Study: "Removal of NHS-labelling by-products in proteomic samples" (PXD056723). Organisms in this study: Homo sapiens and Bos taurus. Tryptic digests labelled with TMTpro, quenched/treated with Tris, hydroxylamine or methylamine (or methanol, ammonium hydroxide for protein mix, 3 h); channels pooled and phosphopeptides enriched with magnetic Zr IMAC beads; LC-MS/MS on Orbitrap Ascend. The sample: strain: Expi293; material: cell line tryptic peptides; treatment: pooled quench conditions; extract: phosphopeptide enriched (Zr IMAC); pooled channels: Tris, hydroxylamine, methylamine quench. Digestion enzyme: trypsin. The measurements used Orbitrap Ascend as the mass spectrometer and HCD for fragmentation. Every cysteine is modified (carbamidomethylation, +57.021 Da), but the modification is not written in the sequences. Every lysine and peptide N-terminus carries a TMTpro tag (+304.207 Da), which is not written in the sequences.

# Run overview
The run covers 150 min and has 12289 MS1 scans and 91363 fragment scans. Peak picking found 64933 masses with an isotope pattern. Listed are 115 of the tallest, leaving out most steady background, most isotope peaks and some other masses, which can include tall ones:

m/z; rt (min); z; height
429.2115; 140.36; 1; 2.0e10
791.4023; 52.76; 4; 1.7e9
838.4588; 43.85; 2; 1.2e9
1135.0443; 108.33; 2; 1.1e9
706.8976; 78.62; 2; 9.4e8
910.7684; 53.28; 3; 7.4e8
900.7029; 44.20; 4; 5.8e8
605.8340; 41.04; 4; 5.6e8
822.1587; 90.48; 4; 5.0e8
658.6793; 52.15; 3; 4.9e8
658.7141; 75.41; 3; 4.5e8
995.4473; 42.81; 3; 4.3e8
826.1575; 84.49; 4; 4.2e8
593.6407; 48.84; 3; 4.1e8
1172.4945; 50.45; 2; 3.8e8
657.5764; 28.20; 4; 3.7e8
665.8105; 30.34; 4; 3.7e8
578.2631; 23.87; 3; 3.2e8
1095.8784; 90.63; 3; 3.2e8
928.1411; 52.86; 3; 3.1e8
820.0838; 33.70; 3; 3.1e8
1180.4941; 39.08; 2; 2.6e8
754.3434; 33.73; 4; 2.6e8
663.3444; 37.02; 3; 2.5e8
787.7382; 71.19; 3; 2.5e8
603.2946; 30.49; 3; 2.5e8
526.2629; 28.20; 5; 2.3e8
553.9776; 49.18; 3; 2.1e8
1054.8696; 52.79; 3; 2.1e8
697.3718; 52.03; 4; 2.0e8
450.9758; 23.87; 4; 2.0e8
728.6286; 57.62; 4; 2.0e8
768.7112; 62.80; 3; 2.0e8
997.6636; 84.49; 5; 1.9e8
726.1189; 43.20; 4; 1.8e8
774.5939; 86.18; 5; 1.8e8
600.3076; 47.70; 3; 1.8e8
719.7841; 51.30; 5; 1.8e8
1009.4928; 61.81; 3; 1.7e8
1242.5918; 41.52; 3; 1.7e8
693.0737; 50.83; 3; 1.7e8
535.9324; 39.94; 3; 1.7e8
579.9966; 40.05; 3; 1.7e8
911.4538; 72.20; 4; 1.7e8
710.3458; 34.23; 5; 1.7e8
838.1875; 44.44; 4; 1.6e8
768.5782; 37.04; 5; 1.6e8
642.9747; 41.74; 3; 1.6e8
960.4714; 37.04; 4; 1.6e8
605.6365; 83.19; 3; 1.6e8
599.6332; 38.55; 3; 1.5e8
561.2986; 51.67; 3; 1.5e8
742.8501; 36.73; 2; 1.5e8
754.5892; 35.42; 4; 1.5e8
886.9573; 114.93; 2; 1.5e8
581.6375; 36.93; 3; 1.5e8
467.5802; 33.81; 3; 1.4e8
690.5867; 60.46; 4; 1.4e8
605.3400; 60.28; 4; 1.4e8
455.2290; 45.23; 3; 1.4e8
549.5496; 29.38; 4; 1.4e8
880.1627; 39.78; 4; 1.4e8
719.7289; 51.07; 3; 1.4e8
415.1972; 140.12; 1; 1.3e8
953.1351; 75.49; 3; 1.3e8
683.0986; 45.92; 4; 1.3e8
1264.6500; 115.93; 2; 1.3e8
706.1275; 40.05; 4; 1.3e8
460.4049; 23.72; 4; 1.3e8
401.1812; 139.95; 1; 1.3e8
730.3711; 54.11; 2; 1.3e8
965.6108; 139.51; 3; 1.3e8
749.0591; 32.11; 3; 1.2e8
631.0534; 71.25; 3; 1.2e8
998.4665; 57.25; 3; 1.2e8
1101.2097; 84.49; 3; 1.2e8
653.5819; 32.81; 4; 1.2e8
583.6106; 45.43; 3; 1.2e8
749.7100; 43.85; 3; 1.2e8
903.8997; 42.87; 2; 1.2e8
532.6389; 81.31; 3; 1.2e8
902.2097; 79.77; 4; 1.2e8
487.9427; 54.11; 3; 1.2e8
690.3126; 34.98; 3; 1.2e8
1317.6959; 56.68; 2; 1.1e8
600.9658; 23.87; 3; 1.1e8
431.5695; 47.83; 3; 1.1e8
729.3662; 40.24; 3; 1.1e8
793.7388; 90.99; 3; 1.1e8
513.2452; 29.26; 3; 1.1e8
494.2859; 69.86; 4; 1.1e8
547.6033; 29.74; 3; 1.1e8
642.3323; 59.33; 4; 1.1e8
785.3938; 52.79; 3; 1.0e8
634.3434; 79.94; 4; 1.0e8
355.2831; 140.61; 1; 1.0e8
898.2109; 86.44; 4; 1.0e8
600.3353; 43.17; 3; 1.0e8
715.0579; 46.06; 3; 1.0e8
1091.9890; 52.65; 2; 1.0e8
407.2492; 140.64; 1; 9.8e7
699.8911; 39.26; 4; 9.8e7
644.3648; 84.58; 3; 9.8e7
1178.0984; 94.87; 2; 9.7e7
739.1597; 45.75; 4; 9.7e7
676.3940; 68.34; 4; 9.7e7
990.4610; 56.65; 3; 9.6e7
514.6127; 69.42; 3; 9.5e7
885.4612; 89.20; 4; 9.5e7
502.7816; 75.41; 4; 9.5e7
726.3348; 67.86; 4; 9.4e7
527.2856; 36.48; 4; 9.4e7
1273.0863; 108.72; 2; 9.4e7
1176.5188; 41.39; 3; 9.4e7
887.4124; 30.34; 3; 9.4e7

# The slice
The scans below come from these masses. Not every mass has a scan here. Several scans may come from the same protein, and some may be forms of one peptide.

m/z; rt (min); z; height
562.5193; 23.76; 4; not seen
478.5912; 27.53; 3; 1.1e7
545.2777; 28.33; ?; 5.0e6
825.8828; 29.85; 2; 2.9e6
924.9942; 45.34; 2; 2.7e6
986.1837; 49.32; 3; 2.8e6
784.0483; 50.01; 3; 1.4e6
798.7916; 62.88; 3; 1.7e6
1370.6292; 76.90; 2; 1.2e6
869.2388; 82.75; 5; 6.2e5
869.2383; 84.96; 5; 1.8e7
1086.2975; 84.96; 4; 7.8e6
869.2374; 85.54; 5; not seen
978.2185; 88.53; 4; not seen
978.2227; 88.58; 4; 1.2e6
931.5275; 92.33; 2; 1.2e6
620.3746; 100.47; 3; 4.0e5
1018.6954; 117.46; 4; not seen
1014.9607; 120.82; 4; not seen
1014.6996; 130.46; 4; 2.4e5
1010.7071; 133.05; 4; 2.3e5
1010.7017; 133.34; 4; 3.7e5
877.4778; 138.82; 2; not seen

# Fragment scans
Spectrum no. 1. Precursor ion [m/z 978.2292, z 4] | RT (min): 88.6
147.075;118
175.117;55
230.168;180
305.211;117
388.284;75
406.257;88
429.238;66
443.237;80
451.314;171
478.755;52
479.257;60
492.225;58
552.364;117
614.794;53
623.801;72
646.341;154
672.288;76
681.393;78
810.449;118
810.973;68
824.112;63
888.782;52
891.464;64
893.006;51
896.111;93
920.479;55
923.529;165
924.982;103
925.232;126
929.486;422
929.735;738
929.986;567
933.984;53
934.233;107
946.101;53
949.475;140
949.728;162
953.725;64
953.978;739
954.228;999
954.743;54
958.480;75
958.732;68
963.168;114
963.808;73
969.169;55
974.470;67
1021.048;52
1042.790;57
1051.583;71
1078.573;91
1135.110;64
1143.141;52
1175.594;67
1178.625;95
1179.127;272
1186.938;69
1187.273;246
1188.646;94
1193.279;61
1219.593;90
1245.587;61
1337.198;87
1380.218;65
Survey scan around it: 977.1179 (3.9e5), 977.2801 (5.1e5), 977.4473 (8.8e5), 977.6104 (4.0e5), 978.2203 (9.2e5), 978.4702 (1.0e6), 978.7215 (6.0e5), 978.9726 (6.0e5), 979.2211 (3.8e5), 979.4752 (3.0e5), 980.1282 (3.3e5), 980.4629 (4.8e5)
Fragment ions:
305.211  intact tag
406.257  b_1
451.314  y_1
552.364  y_2
646.341  b_4-H3PO4
681.393  y_3
810.449  y_4
810.973  y_8^2+
923.529  y_5
953.725  precursor-H3PO4^4+
1021.048  y_11^2+
1051.583  y_6
1078.573  y_12^2+
1135.110  y_13^2+
1178.625  y_14^2+
1188.646  y_7
Possible sequences:
1. TGS[Phospho]NIS[Phospho]GASSDISLDEQYKHQLEETK: fair
From: Oxysterol-binding protein 1 (OSBP, P22059), if the peptide is right

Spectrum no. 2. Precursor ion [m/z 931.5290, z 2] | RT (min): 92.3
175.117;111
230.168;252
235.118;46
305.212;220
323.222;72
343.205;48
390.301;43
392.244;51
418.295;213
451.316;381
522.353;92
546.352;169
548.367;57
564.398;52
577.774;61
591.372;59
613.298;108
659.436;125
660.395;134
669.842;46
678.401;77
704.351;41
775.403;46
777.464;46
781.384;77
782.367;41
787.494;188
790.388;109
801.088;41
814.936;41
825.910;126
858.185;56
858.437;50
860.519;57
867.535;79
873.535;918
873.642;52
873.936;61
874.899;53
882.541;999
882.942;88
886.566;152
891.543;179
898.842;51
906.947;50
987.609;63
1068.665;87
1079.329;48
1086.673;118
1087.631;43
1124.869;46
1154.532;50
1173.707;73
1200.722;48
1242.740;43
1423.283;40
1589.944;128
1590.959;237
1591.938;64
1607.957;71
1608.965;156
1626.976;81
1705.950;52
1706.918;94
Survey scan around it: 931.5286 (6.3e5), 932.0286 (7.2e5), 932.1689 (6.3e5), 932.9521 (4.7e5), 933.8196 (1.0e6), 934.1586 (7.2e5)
Fragment ions:
305.212  intact tag
390.301  a_1
418.295  b_1
451.316  y_1
522.353  y_2
546.352  b_2
591.372  y_3-H3PO4
659.436  b_3
678.401  y_4-H3PO4
787.494  b_4
882.541  precursor-H3PO4^2+
886.566  b_5
987.609  b_6
1068.665  b_7-H2O
1086.673  b_7
1173.707  b_8
Possible sequences:
1. LQLQVTVSS[Phospho]AK: firm
From: NEDD4-like E3 ubiquitin-protein ligase WWP1 (WWP1, Q9H0M0)

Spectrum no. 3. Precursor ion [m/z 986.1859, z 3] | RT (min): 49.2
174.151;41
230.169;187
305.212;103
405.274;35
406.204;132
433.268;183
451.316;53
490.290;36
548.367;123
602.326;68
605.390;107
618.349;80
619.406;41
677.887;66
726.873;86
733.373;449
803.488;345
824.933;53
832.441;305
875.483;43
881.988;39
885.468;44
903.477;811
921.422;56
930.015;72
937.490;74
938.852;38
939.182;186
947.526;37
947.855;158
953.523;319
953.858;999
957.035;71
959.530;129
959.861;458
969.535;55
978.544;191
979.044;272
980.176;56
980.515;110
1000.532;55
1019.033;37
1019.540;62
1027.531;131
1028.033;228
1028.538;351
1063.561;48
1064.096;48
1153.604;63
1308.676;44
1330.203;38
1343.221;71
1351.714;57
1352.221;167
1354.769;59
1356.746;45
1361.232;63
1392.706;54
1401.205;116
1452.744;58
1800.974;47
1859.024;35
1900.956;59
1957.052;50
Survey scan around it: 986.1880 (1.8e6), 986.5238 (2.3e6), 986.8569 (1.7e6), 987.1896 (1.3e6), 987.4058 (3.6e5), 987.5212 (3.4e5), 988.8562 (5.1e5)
Fragment ions:
305.212  intact tag
405.274  a_1
406.204  internal PPPN
433.268  b_1
451.316  y_1
490.290  b_2
548.367  y_2
602.326  internal PPPNPV
605.390  y_3
618.349  b_3
677.887  y_10-H3PO4^2+
726.873  y_10^2+
733.373  b_4
803.488  y_5
824.933  y_12^2+
832.441  b_5
875.483  a_6
885.468  b_6-H2O
903.477  b_6
930.015  y_15-H3PO4^2+
953.523  precursor-H3PO4^3+
953.858  precursor-H3PO4^3+ 13C
978.544  y_16-H3PO4^2+
979.044  y_16-H3PO4^2+ 13C
980.176  precursor-H2O^3+
980.515  precursor-NH3^3+
1000.532  b_7
1027.531  y_16^2+
1028.033  y_16^2+ 13C
1028.538  b_17-H3PO4^2+
1308.676  b_10
1354.769  y_10-H3PO4
1452.744  y_10
1859.024  y_15-H3PO4
Possible sequences:
1. QGQDVAPPPNPVPQRTS[Phospho]PTGPK: good
From: Isoform 2 of Microtubule-associated protein RP/EB family member 3 (MAPRE3, Q9UPY8-2) (or a close relative)

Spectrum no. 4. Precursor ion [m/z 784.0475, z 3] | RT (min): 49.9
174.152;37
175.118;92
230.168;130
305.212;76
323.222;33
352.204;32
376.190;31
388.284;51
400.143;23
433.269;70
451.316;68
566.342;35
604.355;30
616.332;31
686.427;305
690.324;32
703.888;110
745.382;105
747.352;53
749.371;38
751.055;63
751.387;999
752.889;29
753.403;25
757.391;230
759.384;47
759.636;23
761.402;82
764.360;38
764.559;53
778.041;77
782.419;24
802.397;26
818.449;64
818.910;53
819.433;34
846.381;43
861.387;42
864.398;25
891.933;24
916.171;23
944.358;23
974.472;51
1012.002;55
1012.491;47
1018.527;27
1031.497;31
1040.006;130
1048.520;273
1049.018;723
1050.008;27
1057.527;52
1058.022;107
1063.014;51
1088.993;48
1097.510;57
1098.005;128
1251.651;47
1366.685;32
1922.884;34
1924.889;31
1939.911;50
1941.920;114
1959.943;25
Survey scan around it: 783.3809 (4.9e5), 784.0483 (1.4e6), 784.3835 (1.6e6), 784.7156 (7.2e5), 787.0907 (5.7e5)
Fragment ions:
175.118  y_1
305.212  intact tag
376.190  y_3
433.269  b_1
616.332  b_3-H3PO4
690.324  y_5
703.888  y_9^2+
745.382  b_7^2+
747.352  y_6
751.387  precursor-H3PO4^3+
752.889  y_10-NH3^2+
753.403  b_8-H3PO4^2+
761.402  y_10^2+
778.041  precursor-H2O^3+
802.397  b_8^2+
818.910  y_11^2+
846.381  b_5-H3PO4
861.387  y_7
944.358  b_5
974.472  y_8
Possible sequences:
1. QNS[Phospho]DDKLNGWQNSR: firm
From: Protein Smaug homolog 1 (SAMD4A, Q9UPU9)

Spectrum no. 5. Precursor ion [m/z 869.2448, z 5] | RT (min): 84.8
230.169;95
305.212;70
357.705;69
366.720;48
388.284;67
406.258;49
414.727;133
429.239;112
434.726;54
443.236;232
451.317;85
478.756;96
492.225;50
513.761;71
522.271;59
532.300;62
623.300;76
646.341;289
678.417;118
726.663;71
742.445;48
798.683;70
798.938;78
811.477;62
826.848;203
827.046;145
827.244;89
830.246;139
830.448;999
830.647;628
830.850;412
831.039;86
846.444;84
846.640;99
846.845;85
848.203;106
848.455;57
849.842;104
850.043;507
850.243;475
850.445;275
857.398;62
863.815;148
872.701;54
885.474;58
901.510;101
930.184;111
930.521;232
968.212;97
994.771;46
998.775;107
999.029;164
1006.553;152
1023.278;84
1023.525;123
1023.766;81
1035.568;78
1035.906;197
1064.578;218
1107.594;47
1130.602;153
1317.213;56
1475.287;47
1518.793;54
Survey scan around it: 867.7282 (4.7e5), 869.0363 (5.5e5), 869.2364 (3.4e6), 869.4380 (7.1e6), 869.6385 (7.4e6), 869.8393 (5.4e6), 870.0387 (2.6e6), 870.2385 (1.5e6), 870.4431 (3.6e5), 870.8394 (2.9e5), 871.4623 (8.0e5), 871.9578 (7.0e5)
Fragment ions:
305.212  intact tag
406.258  b_1
451.317  y_1
532.300  b_3-H3PO4
646.341  b_4-H3PO4
678.417  y_6^2+
742.445  y_7^2+
857.398  b_5
930.184  y_15^3+
930.521  y_15^3+ 13C
Possible sequences:
1. TGS[Phospho]NIS[Phospho]GASSDISLDEQYKHQLEETKK: tentative
2. TGS[Phospho]NISGAS[Phospho]SDISLDEQYKHQLEETKK: speculative
3. TGS[Phospho]NISGASS[Phospho]DISLDEQYKHQLEETKK: speculative
4. TGS[Phospho]NISGASSDIS[Phospho]LDEQYKHQLEETKK: speculative
Positional isomers that this scan does not fully resolve.
From: Oxysterol-binding protein 1 (OSBP, P22059), if the peptide is right

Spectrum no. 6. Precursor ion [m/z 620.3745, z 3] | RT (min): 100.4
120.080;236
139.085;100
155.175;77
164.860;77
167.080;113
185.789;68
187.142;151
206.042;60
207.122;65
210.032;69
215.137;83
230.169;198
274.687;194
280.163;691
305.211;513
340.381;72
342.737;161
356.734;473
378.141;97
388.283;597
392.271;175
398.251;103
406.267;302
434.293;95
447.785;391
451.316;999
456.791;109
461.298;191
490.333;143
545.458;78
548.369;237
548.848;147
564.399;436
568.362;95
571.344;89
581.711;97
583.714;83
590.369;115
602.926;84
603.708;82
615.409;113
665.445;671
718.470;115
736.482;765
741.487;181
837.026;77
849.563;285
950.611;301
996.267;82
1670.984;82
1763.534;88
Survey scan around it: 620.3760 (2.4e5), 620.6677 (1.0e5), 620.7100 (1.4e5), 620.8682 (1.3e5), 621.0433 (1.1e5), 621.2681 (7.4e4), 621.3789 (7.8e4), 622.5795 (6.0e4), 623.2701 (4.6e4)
Fragment ions:
120.080  imm(F)
305.211  intact tag
434.293  y_1-NH3
451.316  y_1
564.399  y_2
665.445  y_3
718.470  y_4-H2O
736.482  y_4
849.563  y_5
950.611  y_6
Possible sequences:
1. TTAPSFTLATIK: firm
From: Unconventional myosin-VIIa (MYO7A, Q13402)

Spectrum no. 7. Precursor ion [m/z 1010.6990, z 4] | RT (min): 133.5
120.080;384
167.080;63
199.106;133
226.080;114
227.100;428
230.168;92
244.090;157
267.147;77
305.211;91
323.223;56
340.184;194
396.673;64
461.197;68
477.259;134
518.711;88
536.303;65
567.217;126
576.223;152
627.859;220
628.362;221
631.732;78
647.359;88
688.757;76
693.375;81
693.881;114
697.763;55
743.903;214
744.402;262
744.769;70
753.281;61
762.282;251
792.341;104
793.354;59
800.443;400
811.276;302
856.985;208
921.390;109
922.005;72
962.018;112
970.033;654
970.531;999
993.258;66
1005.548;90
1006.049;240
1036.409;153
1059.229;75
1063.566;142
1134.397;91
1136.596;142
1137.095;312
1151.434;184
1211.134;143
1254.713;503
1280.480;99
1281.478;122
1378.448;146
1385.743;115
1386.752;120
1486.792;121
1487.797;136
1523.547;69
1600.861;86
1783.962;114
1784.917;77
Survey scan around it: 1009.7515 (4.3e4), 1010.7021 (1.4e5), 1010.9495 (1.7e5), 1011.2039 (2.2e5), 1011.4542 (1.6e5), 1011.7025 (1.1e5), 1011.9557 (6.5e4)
Fragment ions:
120.080  imm(F)
305.211  intact tag
340.184  internal PEI
477.259  b_2
627.859  y_8^2+
628.362  y_8^2+ 13C
693.375  y_9^2+
693.881  y_9^2+ 13C
743.903  y_10^2+
744.402  y_10^2+ 13C
792.341  b_5-H3PO4
800.443  y_11^2+
856.985  y_12^2+
921.390  b_6-H3PO4
970.033  y_14^2+
970.531  y_14^2+ 13C
1005.548  y_15^2+
1036.409  b_7-H3PO4
1134.397  b_7
1136.596  y_17^2+
1137.095  y_17^2+ 13C
1151.434  b_8-H3PO4
1254.713  y_8
1280.480  b_9-H3PO4
1281.478  b_9-H3PO4 13C
1378.448  b_9
1385.743  y_9
1386.752  y_9 13C
1486.792  y_10
1487.797  y_10 13C
1523.547  b_11-H3PO4
Possible sequences:
1. GDMS[Phospho]DEDDENEFFDAPEIITMPENLGHKR: firm
From: Oxysterol-binding protein 1 (OSBP, P22059)

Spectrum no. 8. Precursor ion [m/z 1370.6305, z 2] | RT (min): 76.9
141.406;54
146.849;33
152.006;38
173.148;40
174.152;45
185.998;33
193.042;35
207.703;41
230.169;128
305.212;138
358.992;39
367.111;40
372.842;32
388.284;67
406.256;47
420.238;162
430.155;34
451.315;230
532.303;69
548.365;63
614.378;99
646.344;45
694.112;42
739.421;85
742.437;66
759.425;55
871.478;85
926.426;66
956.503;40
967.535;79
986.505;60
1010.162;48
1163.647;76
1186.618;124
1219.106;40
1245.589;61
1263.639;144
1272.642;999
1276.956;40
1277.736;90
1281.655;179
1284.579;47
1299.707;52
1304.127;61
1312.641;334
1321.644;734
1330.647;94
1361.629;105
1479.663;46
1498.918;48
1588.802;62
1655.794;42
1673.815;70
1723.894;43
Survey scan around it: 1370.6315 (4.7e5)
Fragment ions:
305.212  intact tag
406.256  b_1
451.315  y_1
532.303  b_3-H3PO4
614.378  y_2
646.344  b_4-H3PO4
742.437  y_3
759.425  b_5-H3PO4
871.478  y_4
926.426  b_6-H3PO4
986.505  y_5
1186.618  y_7
1299.707  y_8
1321.644  precursor-H3PO4^2+
1361.629  precursor-H2O^2+
1588.802  y_11
Possible sequences:
1. TGS[Phospho]NIS[Phospho]GASSDISLDEQYK: good
From: Oxysterol-binding protein 1 (OSBP, P22059)

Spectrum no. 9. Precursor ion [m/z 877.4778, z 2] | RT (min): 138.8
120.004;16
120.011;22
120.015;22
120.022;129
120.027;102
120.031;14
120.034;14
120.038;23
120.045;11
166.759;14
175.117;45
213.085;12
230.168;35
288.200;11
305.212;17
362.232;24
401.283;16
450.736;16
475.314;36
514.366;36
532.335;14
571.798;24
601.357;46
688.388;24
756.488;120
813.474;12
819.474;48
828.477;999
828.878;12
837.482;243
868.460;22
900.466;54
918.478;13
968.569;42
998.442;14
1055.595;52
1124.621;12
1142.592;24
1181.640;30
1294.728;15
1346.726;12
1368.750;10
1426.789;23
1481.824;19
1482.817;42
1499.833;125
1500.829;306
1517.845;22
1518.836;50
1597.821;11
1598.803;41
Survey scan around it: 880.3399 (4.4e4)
Fragment ions:
175.117  y_1
213.085  internal PD
288.200  y_2
305.212  intact tag
362.232  b_1
401.283  y_3
475.314  b_2
514.366  y_4
532.335  b_3
601.357  b_4-H3PO4
688.388  b_5-H3PO4
756.488  y_6
828.477  precursor-H3PO4^2+
868.460  precursor-H2O^2+
900.466  b_7-H3PO4
968.569  y_8
998.442  b_7
1055.595  y_9
1124.621  y_10-H3PO4
1142.592  b_9-H3PO4
1181.640  y_11-H3PO4
1294.728  y_12-H3PO4
1368.750  b_11-H3PO4
Possible sequences:
1. GLGS[Phospho]SPDLELLLR: good
From: Solute carrier family 35 member C2 (SLC35C2, Q9NQQ7)

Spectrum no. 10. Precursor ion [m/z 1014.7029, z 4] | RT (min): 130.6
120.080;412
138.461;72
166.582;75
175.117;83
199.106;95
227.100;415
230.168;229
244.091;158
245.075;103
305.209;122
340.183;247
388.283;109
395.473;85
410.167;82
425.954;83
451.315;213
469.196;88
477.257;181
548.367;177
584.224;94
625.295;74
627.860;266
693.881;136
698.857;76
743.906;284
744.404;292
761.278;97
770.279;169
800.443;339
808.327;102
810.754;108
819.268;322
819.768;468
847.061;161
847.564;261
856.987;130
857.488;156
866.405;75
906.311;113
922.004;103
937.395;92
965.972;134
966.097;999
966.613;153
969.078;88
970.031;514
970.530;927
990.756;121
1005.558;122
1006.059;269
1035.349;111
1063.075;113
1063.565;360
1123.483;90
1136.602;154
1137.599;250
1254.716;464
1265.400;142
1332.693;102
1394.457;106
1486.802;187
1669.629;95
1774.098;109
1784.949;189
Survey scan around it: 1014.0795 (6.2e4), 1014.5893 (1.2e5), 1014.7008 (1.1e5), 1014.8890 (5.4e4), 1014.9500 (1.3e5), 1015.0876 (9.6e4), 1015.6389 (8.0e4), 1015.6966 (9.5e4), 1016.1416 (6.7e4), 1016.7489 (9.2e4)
Compared with scan 7, this peptide measures about 16.02 Da heavier. Shared peaks include scan 7's y_8^2+, y_10, y_10^2+, y_11^2+, y_12^2+, y_14^2+, y_15^2+ and y_17^2+. Moved by the same mass: that scan's b_9 to 1394.457.
Fragment ions:
120.080  imm(F)
175.117  y_1
305.209  intact tag
340.183  internal PEI
410.167  internal FFD
477.257  b_2
627.860  y_8^2+
743.906  y_10^2+
744.404  y_10^2+ 13C
800.443  y_11^2+
808.327  b_5-H3PO4
856.987  y_12^2+
857.488  y_12^2+ 13C
906.311  b_5
937.395  b_6-H3PO4
970.031  y_14^2+
970.530  y_14^2+ 13C
1005.558  y_15^2+
1006.059  y_15^2+ 13C
1035.349  b_6
1063.075  y_16^2+
1136.602  y_17^2+
1254.716  y_8
1265.400  b_8
1394.457  b_9
1486.802  y_10
Possible sequences:
1. GDM[Oxidation]S[Phospho]DEDDENEFFDAPEIITMPENLGHKR: firm
From: Oxysterol-binding protein 1 (OSBP, P22059)

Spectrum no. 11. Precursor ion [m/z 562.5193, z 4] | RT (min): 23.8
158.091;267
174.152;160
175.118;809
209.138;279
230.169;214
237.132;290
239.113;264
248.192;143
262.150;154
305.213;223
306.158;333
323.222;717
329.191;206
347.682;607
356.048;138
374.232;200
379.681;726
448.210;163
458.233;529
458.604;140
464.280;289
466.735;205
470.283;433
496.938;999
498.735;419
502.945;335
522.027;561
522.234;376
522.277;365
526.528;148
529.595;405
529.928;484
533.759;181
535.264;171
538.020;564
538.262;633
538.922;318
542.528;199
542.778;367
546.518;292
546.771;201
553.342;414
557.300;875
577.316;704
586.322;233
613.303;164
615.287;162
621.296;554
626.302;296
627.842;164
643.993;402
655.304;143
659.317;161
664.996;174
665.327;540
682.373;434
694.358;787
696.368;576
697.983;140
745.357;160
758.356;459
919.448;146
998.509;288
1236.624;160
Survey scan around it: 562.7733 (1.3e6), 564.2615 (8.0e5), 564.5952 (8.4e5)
Fragment ions: none made
Possible sequences: unidentified

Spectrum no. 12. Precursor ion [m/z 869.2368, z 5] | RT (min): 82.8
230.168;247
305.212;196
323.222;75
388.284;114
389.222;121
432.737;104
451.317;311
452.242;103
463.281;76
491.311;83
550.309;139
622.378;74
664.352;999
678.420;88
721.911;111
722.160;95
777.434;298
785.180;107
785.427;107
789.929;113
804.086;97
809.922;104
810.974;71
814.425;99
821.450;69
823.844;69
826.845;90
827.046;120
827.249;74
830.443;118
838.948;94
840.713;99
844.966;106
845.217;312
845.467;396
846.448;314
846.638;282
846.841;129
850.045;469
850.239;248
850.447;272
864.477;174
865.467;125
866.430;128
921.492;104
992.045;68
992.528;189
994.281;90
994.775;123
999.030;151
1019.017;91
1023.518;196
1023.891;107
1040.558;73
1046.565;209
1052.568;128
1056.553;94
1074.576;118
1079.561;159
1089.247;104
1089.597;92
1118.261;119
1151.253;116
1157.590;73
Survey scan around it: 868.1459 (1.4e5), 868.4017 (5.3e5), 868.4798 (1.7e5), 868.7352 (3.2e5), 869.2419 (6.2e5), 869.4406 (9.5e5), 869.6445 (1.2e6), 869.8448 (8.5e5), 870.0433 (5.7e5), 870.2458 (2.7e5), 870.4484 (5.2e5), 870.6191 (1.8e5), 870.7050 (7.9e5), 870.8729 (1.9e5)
Fragment ions:
305.212  intact tag
451.317  y_1
463.281  b_2
550.309  b_3
664.352  b_4
678.420  y_6^2+
777.434  b_5
810.974  y_8^2+
846.448  b_6-H2O
864.477  b_6
921.492  b_7
992.528  b_8
1079.561  b_9
Possible sequences:
1. TGSNISGASS[Phospho]DIS[Phospho]LDEQYKHQLEETKK: tentative
2. TGSNISGASSDIS[Phospho]LDEQY[Phospho]KHQLEETKK: speculative
3. TGSNISGAS[Phospho]S[Phospho]DISLDEQYKHQLEETKK: speculative
4. TGSNISGAS[Phospho]SDIS[Phospho]LDEQYKHQLEETKK: speculative
Positional isomers that this scan does not fully resolve.
From: Oxysterol-binding protein 1 (OSBP, P22059), if the peptide is right

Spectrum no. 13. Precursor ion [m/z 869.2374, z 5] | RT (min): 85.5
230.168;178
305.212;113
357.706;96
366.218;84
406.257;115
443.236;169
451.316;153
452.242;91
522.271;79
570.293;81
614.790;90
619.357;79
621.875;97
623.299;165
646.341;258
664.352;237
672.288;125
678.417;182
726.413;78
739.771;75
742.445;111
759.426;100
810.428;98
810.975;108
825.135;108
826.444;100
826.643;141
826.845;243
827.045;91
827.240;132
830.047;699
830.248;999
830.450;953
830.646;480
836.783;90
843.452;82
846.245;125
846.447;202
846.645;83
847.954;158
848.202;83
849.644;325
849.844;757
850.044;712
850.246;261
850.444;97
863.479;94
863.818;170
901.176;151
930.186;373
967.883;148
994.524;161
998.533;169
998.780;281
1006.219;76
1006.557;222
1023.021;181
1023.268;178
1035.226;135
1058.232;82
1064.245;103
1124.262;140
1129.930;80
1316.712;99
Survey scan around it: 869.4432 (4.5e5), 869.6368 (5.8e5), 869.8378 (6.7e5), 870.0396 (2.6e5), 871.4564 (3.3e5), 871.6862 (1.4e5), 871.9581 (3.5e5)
Fragment ions:
305.212  intact tag
406.257  b_1
451.316  y_1
621.875  y_5^2+
646.341  b_4-H2O
664.352  b_4
678.417  y_6^2+
742.445  y_7^2+
759.426  b_5-H2O
810.975  y_8^2+
825.135  y_12^3+
849.644  precursor-H3PO4^5+
849.844  precursor-H3PO4^5+ 13C
850.044  precursor-H3PO4^5+ 13C2
850.246  precursor-H3PO4^5+ 13C3
863.479  y_13^3+
863.818  y_13^3+ 13C
901.176  y_14^3+
930.186  y_15^3+
967.883  y_16^3+
1006.219  y_17^3+
1006.557  y_17^3+ 13C
1035.226  y_18^3+
Possible sequences:
1. TGSNIS[Phospho]GAS[Phospho]SDISLDEQYKHQLEETKK: tentative
2. TGSNIS[Phospho]GASS[Phospho]DISLDEQYKHQLEETKK: tentative
Positional isomers that this scan does not fully resolve.
From: Oxysterol-binding protein 1 (OSBP, P22059)

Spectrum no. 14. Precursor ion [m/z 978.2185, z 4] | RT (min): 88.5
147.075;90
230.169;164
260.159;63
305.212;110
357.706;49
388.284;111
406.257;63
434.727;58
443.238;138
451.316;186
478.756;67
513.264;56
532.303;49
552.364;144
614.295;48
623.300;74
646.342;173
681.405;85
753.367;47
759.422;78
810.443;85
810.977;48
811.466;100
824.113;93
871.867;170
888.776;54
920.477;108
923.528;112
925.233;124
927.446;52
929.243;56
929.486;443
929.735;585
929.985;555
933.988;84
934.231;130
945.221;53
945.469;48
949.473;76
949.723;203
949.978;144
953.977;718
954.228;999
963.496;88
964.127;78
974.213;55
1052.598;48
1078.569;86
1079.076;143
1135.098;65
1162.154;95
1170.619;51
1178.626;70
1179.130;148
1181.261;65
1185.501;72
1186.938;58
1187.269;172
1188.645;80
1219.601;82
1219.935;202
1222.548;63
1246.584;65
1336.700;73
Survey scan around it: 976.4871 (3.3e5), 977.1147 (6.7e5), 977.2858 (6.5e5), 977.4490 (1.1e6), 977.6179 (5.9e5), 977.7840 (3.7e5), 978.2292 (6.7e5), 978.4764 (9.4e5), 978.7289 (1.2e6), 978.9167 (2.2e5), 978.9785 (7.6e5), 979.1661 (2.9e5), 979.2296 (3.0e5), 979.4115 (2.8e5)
Fragment ions:
305.212  intact tag
406.257  b_1
451.316  y_1
532.303  b_3-H3PO4
552.364  y_2
646.342  b_4-H3PO4
681.405  y_3
759.422  b_5-H3PO4
810.443  y_4
810.977  y_8^2+
923.528  y_5
1078.569  y_12^2+
1079.076  y_12^2+ 13C
1178.626  y_14^2+
1179.130  y_14^2+ 13C
1188.645  y_7
Possible sequences:
1. TGS[Phospho]NIS[Phospho]GASSDISLDEQYKHQLEETK: tentative
2. TGS[Phospho]NISGAS[Phospho]SDISLDEQYKHQLEETK: speculative
3. TGS[Phospho]NISGASS[Phospho]DISLDEQYKHQLEETK: speculative
Positional isomers that this scan does not fully resolve.
From: Oxysterol-binding protein 1 (OSBP, P22059)

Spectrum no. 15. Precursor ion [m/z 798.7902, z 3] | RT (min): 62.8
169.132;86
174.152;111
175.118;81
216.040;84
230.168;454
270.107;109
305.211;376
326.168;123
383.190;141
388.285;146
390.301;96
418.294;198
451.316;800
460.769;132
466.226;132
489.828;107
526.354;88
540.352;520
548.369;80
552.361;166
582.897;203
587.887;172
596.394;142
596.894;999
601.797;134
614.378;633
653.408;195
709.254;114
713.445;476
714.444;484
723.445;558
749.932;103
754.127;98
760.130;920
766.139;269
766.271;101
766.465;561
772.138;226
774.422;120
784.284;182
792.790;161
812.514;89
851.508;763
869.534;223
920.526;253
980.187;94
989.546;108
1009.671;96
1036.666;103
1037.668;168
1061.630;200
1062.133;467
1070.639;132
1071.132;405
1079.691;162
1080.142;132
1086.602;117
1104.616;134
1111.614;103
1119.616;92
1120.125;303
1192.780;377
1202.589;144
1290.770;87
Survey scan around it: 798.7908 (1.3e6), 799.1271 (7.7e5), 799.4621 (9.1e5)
Fragment ions:
305.211  intact tag
390.301  a_1
418.294  b_1
451.316  y_1
460.769  y_6-H3PO4^2+
489.828  b_3^2+
540.352  b_4^2+
552.361  y_2
587.887  b_5-H2O^2+
596.894  b_5^2+
601.797  y_8^2+
653.408  y_3
723.445  b_8-H3PO4^2+
766.139  precursor-H3PO4^3+
792.790  precursor-H2O^3+
851.508  y_5
920.526  y_6-H3PO4
1079.691  b_4
1104.616  y_8-H3PO4
1192.780  b_5
1202.589  y_8
Possible sequences:
1. IKQTLPSS[Phospho]PTTTK: firm
From: RNA-binding protein Nova-1 (NOVA1, P51513)

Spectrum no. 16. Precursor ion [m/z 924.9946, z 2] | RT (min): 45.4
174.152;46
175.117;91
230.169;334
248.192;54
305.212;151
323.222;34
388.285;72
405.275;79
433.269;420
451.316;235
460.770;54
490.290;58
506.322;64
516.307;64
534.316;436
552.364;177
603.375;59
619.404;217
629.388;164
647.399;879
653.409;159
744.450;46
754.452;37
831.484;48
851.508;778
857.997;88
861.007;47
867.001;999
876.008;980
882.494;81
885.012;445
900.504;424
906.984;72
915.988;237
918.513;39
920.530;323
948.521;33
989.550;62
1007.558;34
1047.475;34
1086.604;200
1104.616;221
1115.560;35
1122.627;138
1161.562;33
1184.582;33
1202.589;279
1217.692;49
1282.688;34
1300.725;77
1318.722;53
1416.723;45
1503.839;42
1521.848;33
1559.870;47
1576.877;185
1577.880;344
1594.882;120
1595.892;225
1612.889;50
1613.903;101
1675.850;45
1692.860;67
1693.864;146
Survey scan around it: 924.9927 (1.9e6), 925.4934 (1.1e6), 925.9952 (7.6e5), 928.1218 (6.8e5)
Against scan 15, the neutral mass is about 545.37 Da lighter. The peaks in common include scan 15's y_1, y_2, y_3, y_5 and y_8. Shifted by that mass: that scan's b_4 to 534.316 (b_2 here), b_5 to 647.399 (b_3 here).
Fragment ions:
305.212  intact tag
405.275  a_1
433.269  b_1
451.316  y_1
460.770  y_6-H3PO4^2+
506.322  a_2
516.307  b_2-H2O
534.316  b_2
552.364  y_2
619.404  a_3
629.388  b_3-H2O
647.399  b_3
653.409  y_3
744.450  b_4
754.452  y_4
831.484  b_5
851.508  y_5
876.008  precursor-H3PO4^2+
900.504  b_6-H3PO4
915.988  precursor-H2O^2+
920.530  y_6-H3PO4
1007.558  y_7-H3PO4
1104.616  y_8-H3PO4
1184.582  y_8-H2O
1202.589  y_8
1217.692  y_9-H3PO4
1416.723  y_10
Possible sequences:
1. QTLPSS[Phospho]PTTTK: firm
From: RNA-binding protein Nova-1 (NOVA1, P51513)

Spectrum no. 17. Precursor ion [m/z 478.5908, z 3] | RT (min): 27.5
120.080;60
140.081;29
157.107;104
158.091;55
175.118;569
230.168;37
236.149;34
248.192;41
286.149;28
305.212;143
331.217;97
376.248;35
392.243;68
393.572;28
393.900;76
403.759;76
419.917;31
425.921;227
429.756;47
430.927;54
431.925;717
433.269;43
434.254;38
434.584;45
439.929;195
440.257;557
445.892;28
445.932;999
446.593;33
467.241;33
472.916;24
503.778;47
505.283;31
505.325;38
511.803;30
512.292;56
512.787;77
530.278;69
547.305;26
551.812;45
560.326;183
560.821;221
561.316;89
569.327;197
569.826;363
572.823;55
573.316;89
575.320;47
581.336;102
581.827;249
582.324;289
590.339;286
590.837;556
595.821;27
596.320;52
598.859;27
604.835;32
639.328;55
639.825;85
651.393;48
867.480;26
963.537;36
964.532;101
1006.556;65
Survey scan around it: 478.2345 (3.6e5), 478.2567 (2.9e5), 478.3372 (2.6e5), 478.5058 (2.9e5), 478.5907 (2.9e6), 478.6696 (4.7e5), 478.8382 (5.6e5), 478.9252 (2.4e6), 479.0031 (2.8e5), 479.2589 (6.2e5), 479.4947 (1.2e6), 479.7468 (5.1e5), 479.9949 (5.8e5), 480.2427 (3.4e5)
Fragment ions:
120.080  imm(F)
157.107  y_1-H2O
158.091  y_1-NH3
175.118  y_1
305.212  intact tag
331.217  y_2
392.243  b_1
429.756  b_5-H3PO4^2+
445.932  precursor-H3PO4^3+
472.916  precursor-NH3^3+
505.325  b_2
547.305  y_4-H3PO4
581.336  b_7-H3PO4^2+
Possible sequences:
1. SLRQS[Phospho]FRR: firm
From: Lethal(2) giant larvae protein homolog 1 (LLGL1, Q15334) (or a close relative)

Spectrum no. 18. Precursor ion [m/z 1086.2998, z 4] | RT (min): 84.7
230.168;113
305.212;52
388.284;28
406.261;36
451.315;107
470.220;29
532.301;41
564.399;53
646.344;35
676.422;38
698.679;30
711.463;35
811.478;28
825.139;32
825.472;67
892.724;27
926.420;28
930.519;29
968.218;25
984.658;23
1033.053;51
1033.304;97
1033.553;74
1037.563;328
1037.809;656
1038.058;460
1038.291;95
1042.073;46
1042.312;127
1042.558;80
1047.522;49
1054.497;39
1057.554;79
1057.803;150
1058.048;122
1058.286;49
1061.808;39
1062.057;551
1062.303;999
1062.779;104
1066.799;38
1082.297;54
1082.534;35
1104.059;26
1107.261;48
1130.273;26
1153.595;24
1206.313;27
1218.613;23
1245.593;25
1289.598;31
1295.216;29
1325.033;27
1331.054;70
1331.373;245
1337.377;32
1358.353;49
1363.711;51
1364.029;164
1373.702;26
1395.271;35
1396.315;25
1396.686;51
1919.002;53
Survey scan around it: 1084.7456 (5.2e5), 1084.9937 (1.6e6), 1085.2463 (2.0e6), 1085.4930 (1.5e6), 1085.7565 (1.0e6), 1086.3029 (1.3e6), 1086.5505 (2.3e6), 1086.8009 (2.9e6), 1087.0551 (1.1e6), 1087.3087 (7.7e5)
Fragment ions:
305.212  intact tag
406.261  b_1
451.315  y_1
532.301  b_3-H3PO4
646.344  b_4-H3PO4
825.139  y_12^3+
825.472  y_12^3+ 13C
926.420  b_6-H3PO4
984.658  y_3
1054.497  b_8-H3PO4
1061.808  precursor-H3PO4^4+
Possible sequences:
1. TGS[Phospho]NIS[Phospho]GASSDISLDEQYKHQLEETKK: fair
2. TGS[Phospho]NISGAS[Phospho]SDISLDEQYKHQLEETKK: speculative
3. TGS[Phospho]NISGASS[Phospho]DISLDEQYKHQLEETKK: speculative
4. TGS[Phospho]NISGASSDIS[Phospho]LDEQYKHQLEETKK: speculative
Positional isomers that this scan does not fully resolve.
From: Oxysterol-binding protein 1 (OSBP, P22059)

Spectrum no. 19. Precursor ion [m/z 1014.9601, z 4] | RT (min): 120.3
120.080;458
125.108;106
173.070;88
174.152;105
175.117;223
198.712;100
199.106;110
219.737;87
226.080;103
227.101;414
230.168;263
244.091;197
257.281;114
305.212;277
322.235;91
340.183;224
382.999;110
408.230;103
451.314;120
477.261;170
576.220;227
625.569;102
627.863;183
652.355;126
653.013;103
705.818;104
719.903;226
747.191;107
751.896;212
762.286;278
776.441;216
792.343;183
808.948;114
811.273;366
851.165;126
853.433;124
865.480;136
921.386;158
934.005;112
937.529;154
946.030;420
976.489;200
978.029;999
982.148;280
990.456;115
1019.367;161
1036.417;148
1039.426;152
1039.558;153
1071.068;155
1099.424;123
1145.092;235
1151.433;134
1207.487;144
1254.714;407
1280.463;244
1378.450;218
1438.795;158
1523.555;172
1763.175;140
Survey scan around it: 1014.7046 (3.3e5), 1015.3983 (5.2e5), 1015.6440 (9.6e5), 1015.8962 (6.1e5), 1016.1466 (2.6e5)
Fragment ions:
120.080  imm(F)
175.117  y_1
305.212  intact tag
340.183  internal PEI
477.261  b_2
627.863  y_8^2+
652.355  y_14^3+
719.903  y_10-CH4SO^2+
751.896  y_10^2+
792.343  b_5-H3PO4
921.386  b_6-H3PO4
946.030  y_14-CH4SO^2+
978.029  y_14^2+
1019.367  b_6
1036.417  b_7-H3PO4
1071.068  y_16^2+
1151.433  b_8-H3PO4
1254.714  y_8
1280.463  b_9-H3PO4
1378.450  b_9
1438.795  y_10-CH4SO
1523.555  b_11-H3PO4
Possible sequences:
1. GDMS[Phospho]DEDDENEFFDAPEIITM[Oxidation]PENLGHKR picked at isotope +1: good
From: Oxysterol-binding protein 1 (OSBP, P22059)

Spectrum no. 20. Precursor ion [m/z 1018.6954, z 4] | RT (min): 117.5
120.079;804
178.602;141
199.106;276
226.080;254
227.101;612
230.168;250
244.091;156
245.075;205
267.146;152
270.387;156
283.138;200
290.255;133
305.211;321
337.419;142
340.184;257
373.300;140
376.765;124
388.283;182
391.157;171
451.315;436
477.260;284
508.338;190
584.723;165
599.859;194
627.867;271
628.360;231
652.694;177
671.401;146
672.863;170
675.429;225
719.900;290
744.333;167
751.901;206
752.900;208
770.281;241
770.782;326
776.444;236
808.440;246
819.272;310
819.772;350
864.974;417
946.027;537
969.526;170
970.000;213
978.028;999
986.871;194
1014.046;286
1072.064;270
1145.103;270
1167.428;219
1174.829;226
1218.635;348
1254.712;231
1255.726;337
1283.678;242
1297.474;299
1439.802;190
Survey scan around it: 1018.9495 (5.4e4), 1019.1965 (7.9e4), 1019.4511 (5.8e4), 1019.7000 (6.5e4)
Compared with scan 10, this peptide measures about 15.97 Da heavier. Recurring here: scan 10's b_2, y_8 and y_8^2+. Moved by the same mass, divided by the ion's charge: scan 10's y_10^2+ to 751.901, y_11^2+ to 808.440, y_12^2+ to 864.974, y_14^2+ to 978.028.
Fragment ions:
120.079  imm(F)
305.211  intact tag
340.184  internal PEI
391.157  internal NEF
477.260  b_2
627.867  y_8^2+
719.900  y_10-CH4SO^2+
751.901  y_10^2+
776.444  y_11-CH4SO^2+
808.440  y_11^2+
864.974  y_12^2+
946.027  y_14-CH4SO^2+
969.526  y_14-NH3^2+
978.028  y_14^2+
1167.428  b_8-H3PO4
1254.712  y_8
1255.726  y_8 13C
Possible sequences:
1. GDM[Oxidation]S[Phospho]DEDDENEFFDAPEIITM[Oxidation]PENLGHKR: good
From: Oxysterol-binding protein 1 (OSBP, P22059)

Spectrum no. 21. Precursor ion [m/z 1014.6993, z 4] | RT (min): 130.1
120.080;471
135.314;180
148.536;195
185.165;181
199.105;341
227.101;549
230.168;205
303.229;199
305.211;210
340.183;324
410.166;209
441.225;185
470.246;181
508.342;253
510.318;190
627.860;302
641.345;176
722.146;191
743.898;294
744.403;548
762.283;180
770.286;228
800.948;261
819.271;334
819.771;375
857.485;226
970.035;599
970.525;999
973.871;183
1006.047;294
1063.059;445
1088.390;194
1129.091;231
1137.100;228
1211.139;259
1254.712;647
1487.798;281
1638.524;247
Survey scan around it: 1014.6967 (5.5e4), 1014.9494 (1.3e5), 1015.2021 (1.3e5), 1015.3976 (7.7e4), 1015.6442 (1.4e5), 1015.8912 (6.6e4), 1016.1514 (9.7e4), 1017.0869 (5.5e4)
Same precursor as scan 10 and at about the same time. Shared peaks include scan 10's y_8, y_8^2+, y_10^2+, y_14^2+ and y_16^2+.
Fragment ions:
120.080  imm(F)
305.211  intact tag
340.183  internal PEI
410.166  internal FFD
627.860  y_8^2+
743.898  y_10^2+
970.035  y_14^2+
1063.059  y_16^2+
1254.712  y_8
Possible sequences:
1. GDM[Oxidation]S[Phospho]DEDDENEFFDAPEIITMPENLGHKR: tentative
From: Oxysterol-binding protein 1 (OSBP, P22059), if the peptide is right

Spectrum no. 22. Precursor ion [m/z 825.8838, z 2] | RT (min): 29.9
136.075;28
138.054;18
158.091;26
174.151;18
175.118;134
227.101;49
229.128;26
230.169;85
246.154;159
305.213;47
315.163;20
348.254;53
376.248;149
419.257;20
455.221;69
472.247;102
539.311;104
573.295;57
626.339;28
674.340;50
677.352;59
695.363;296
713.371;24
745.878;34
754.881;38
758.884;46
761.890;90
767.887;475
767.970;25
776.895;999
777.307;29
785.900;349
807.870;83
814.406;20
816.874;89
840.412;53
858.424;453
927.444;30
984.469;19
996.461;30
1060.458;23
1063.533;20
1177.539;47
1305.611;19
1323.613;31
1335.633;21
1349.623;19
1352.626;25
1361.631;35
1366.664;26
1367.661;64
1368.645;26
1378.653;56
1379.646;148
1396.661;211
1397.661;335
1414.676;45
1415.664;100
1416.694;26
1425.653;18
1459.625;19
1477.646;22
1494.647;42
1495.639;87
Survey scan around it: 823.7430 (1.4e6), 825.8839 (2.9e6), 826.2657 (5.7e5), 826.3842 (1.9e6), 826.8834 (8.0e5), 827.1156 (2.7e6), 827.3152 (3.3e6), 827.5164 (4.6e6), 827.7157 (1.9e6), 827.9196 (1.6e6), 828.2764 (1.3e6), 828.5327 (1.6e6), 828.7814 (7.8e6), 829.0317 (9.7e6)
Fragment ions:
136.075  imm(Y)
158.091  y_1-NH3
175.118  y_1
227.101  internal PE
229.128  y_2-NH3
246.154  y_2
305.213  intact tag
348.254  a_1
376.248  b_1
455.221  y_4-NH3
472.247  y_4
539.311  b_2
573.295  y_5
626.339  b_3
674.340  y_6
695.363  b_4-H3PO4
776.895  precursor-H3PO4^2+
816.874  precursor-H2O^2+
840.412  y_8-H2O
858.424  y_8
927.444  y_9-H3PO4
1060.458  b_7-H2O
1177.539  y_11-H3PO4
Possible sequences:
1. AYSS[Phospho]PSTTPEAR: firm
From: Protein Smaug homolog 1 (SAMD4A, Q9UPU9)

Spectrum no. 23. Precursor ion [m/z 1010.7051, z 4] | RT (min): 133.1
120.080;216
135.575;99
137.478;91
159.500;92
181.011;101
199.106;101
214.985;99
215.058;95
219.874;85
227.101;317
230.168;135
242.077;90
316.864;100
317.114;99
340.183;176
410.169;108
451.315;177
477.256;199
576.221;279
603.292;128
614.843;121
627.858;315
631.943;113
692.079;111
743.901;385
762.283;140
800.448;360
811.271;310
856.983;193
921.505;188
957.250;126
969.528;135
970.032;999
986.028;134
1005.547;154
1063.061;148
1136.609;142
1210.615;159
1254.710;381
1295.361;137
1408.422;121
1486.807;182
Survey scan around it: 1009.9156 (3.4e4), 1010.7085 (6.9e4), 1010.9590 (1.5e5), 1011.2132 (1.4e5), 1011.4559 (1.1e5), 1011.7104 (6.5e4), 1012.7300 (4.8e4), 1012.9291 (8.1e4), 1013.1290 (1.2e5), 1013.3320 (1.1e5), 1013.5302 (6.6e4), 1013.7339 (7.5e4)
Same precursor as scan 7 and at about the same time. Recurring here: scan 7's y_8, y_8^2+, y_10, y_10^2+, y_11^2+, y_12^2+, y_14^2+ and y_15^2+.
Fragment ions:
120.080  imm(F)
199.106  internal PE-CO
227.101  internal PE
340.183  internal PEI
410.169  internal FFD
477.256  b_2
627.858  y_8^2+
743.901  y_10^2+
800.448  y_11^2+
856.983  y_12^2+
921.505  y_13^2+
970.032  y_14^2+
1005.547  y_15^2+
1063.061  y_16^2+
1254.710  y_8
1486.807  y_10
Possible sequences:
1. GDMS[Phospho]DEDDENEFFDAPEIITMPENLGHKR: good
From: Oxysterol-binding protein 1 (OSBP, P22059)

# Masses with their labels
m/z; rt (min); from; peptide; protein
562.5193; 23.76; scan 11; unknown; -
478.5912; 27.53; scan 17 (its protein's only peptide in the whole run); SLRQS[Phospho]FRR; LLGL1 (or a close relative) (rests on one peptide)
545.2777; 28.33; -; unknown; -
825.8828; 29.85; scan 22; AYSS[Phospho]PSTTPEAR; SAMD4A
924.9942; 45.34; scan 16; QTLPSS[Phospho]PTTTK; NOVA1
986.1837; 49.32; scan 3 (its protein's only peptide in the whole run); QGQDVAPPPNPVPQRTS[Phospho]PTGPK; MAPRE3 (or a close relative) (rests on one peptide)
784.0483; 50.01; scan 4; QNS[Phospho]DDKLNGWQNSR; SAMD4A
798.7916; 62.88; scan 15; IKQTLPSS[Phospho]PTTTK; NOVA1
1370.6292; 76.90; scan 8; TGS[Phospho]NIS[Phospho]GASSDISLDEQYK; OSBP
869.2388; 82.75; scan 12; TGSNISGASS[Phospho]DIS[Phospho]LDEQYKHQLEETKK (only a guess); OSBP, if the peptide is right
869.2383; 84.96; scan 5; TGS[Phospho]NIS[Phospho]GASSDISLDEQYKHQLEETKK (uncertain); OSBP, if the peptide is right
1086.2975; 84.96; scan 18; TGS[Phospho]NIS[Phospho]GASSDISLDEQYKHQLEETKK (site uncertain); OSBP
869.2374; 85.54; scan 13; TGSNIS[Phospho]GAS[Phospho]SDISLDEQYKHQLEETKK (site uncertain); OSBP
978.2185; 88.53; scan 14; TGS[Phospho]NIS[Phospho]GASSDISLDEQYKHQLEETK (site uncertain); OSBP
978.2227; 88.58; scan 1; TGS[Phospho]NIS[Phospho]GASSDISLDEQYKHQLEETK (uncertain); OSBP, if the peptide is right
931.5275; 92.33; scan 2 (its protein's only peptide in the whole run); LQLQVTVSS[Phospho]AK; WWP1 (rests on one peptide)
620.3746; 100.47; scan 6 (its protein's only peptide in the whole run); TTAPSFTLATIK; MYO7A (rests on one peptide)
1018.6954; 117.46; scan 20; GDM[Oxidation]S[Phospho]DEDDENEFFDAPEIITM[Oxidation]PENLGHKR; OSBP
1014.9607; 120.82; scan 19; GDMS[Phospho]DEDDENEFFDAPEIITM[Oxidation]PENLGHKR picked at isotope +1; OSBP
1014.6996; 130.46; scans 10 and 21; GDM[Oxidation]S[Phospho]DEDDENEFFDAPEIITMPENLGHKR; OSBP
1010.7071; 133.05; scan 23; GDMS[Phospho]DEDDENEFFDAPEIITMPENLGHKR; OSBP
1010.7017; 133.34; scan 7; GDMS[Phospho]DEDDENEFFDAPEIITMPENLGHKR; OSBP
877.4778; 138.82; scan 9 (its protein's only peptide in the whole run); GLGS[Phospho]SPDLELLLR; SLC35C2 (rests on one peptide)

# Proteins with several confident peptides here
- Scans 4 and 22: 2 peptides of Protein Smaug homolog 1 (SAMD4A, Q9UPU9). These scans cover residues 181-194 and 417-428 of its 718 residues.
- Scans 7, 8, 10, 13, 14, 18, 19, 20 and 23: 4 peptides of Oxysterol-binding protein 1 (OSBP, P22059). These scans cover residues 348-403 of its 807 residues. Scans 1, 5, 12 and 21 may belong here too.
- Scans 15 and 16: 2 peptides of RNA-binding protein Nova-1 (NOVA1, P51513). These scans cover residues 147-159 of its 507 residues.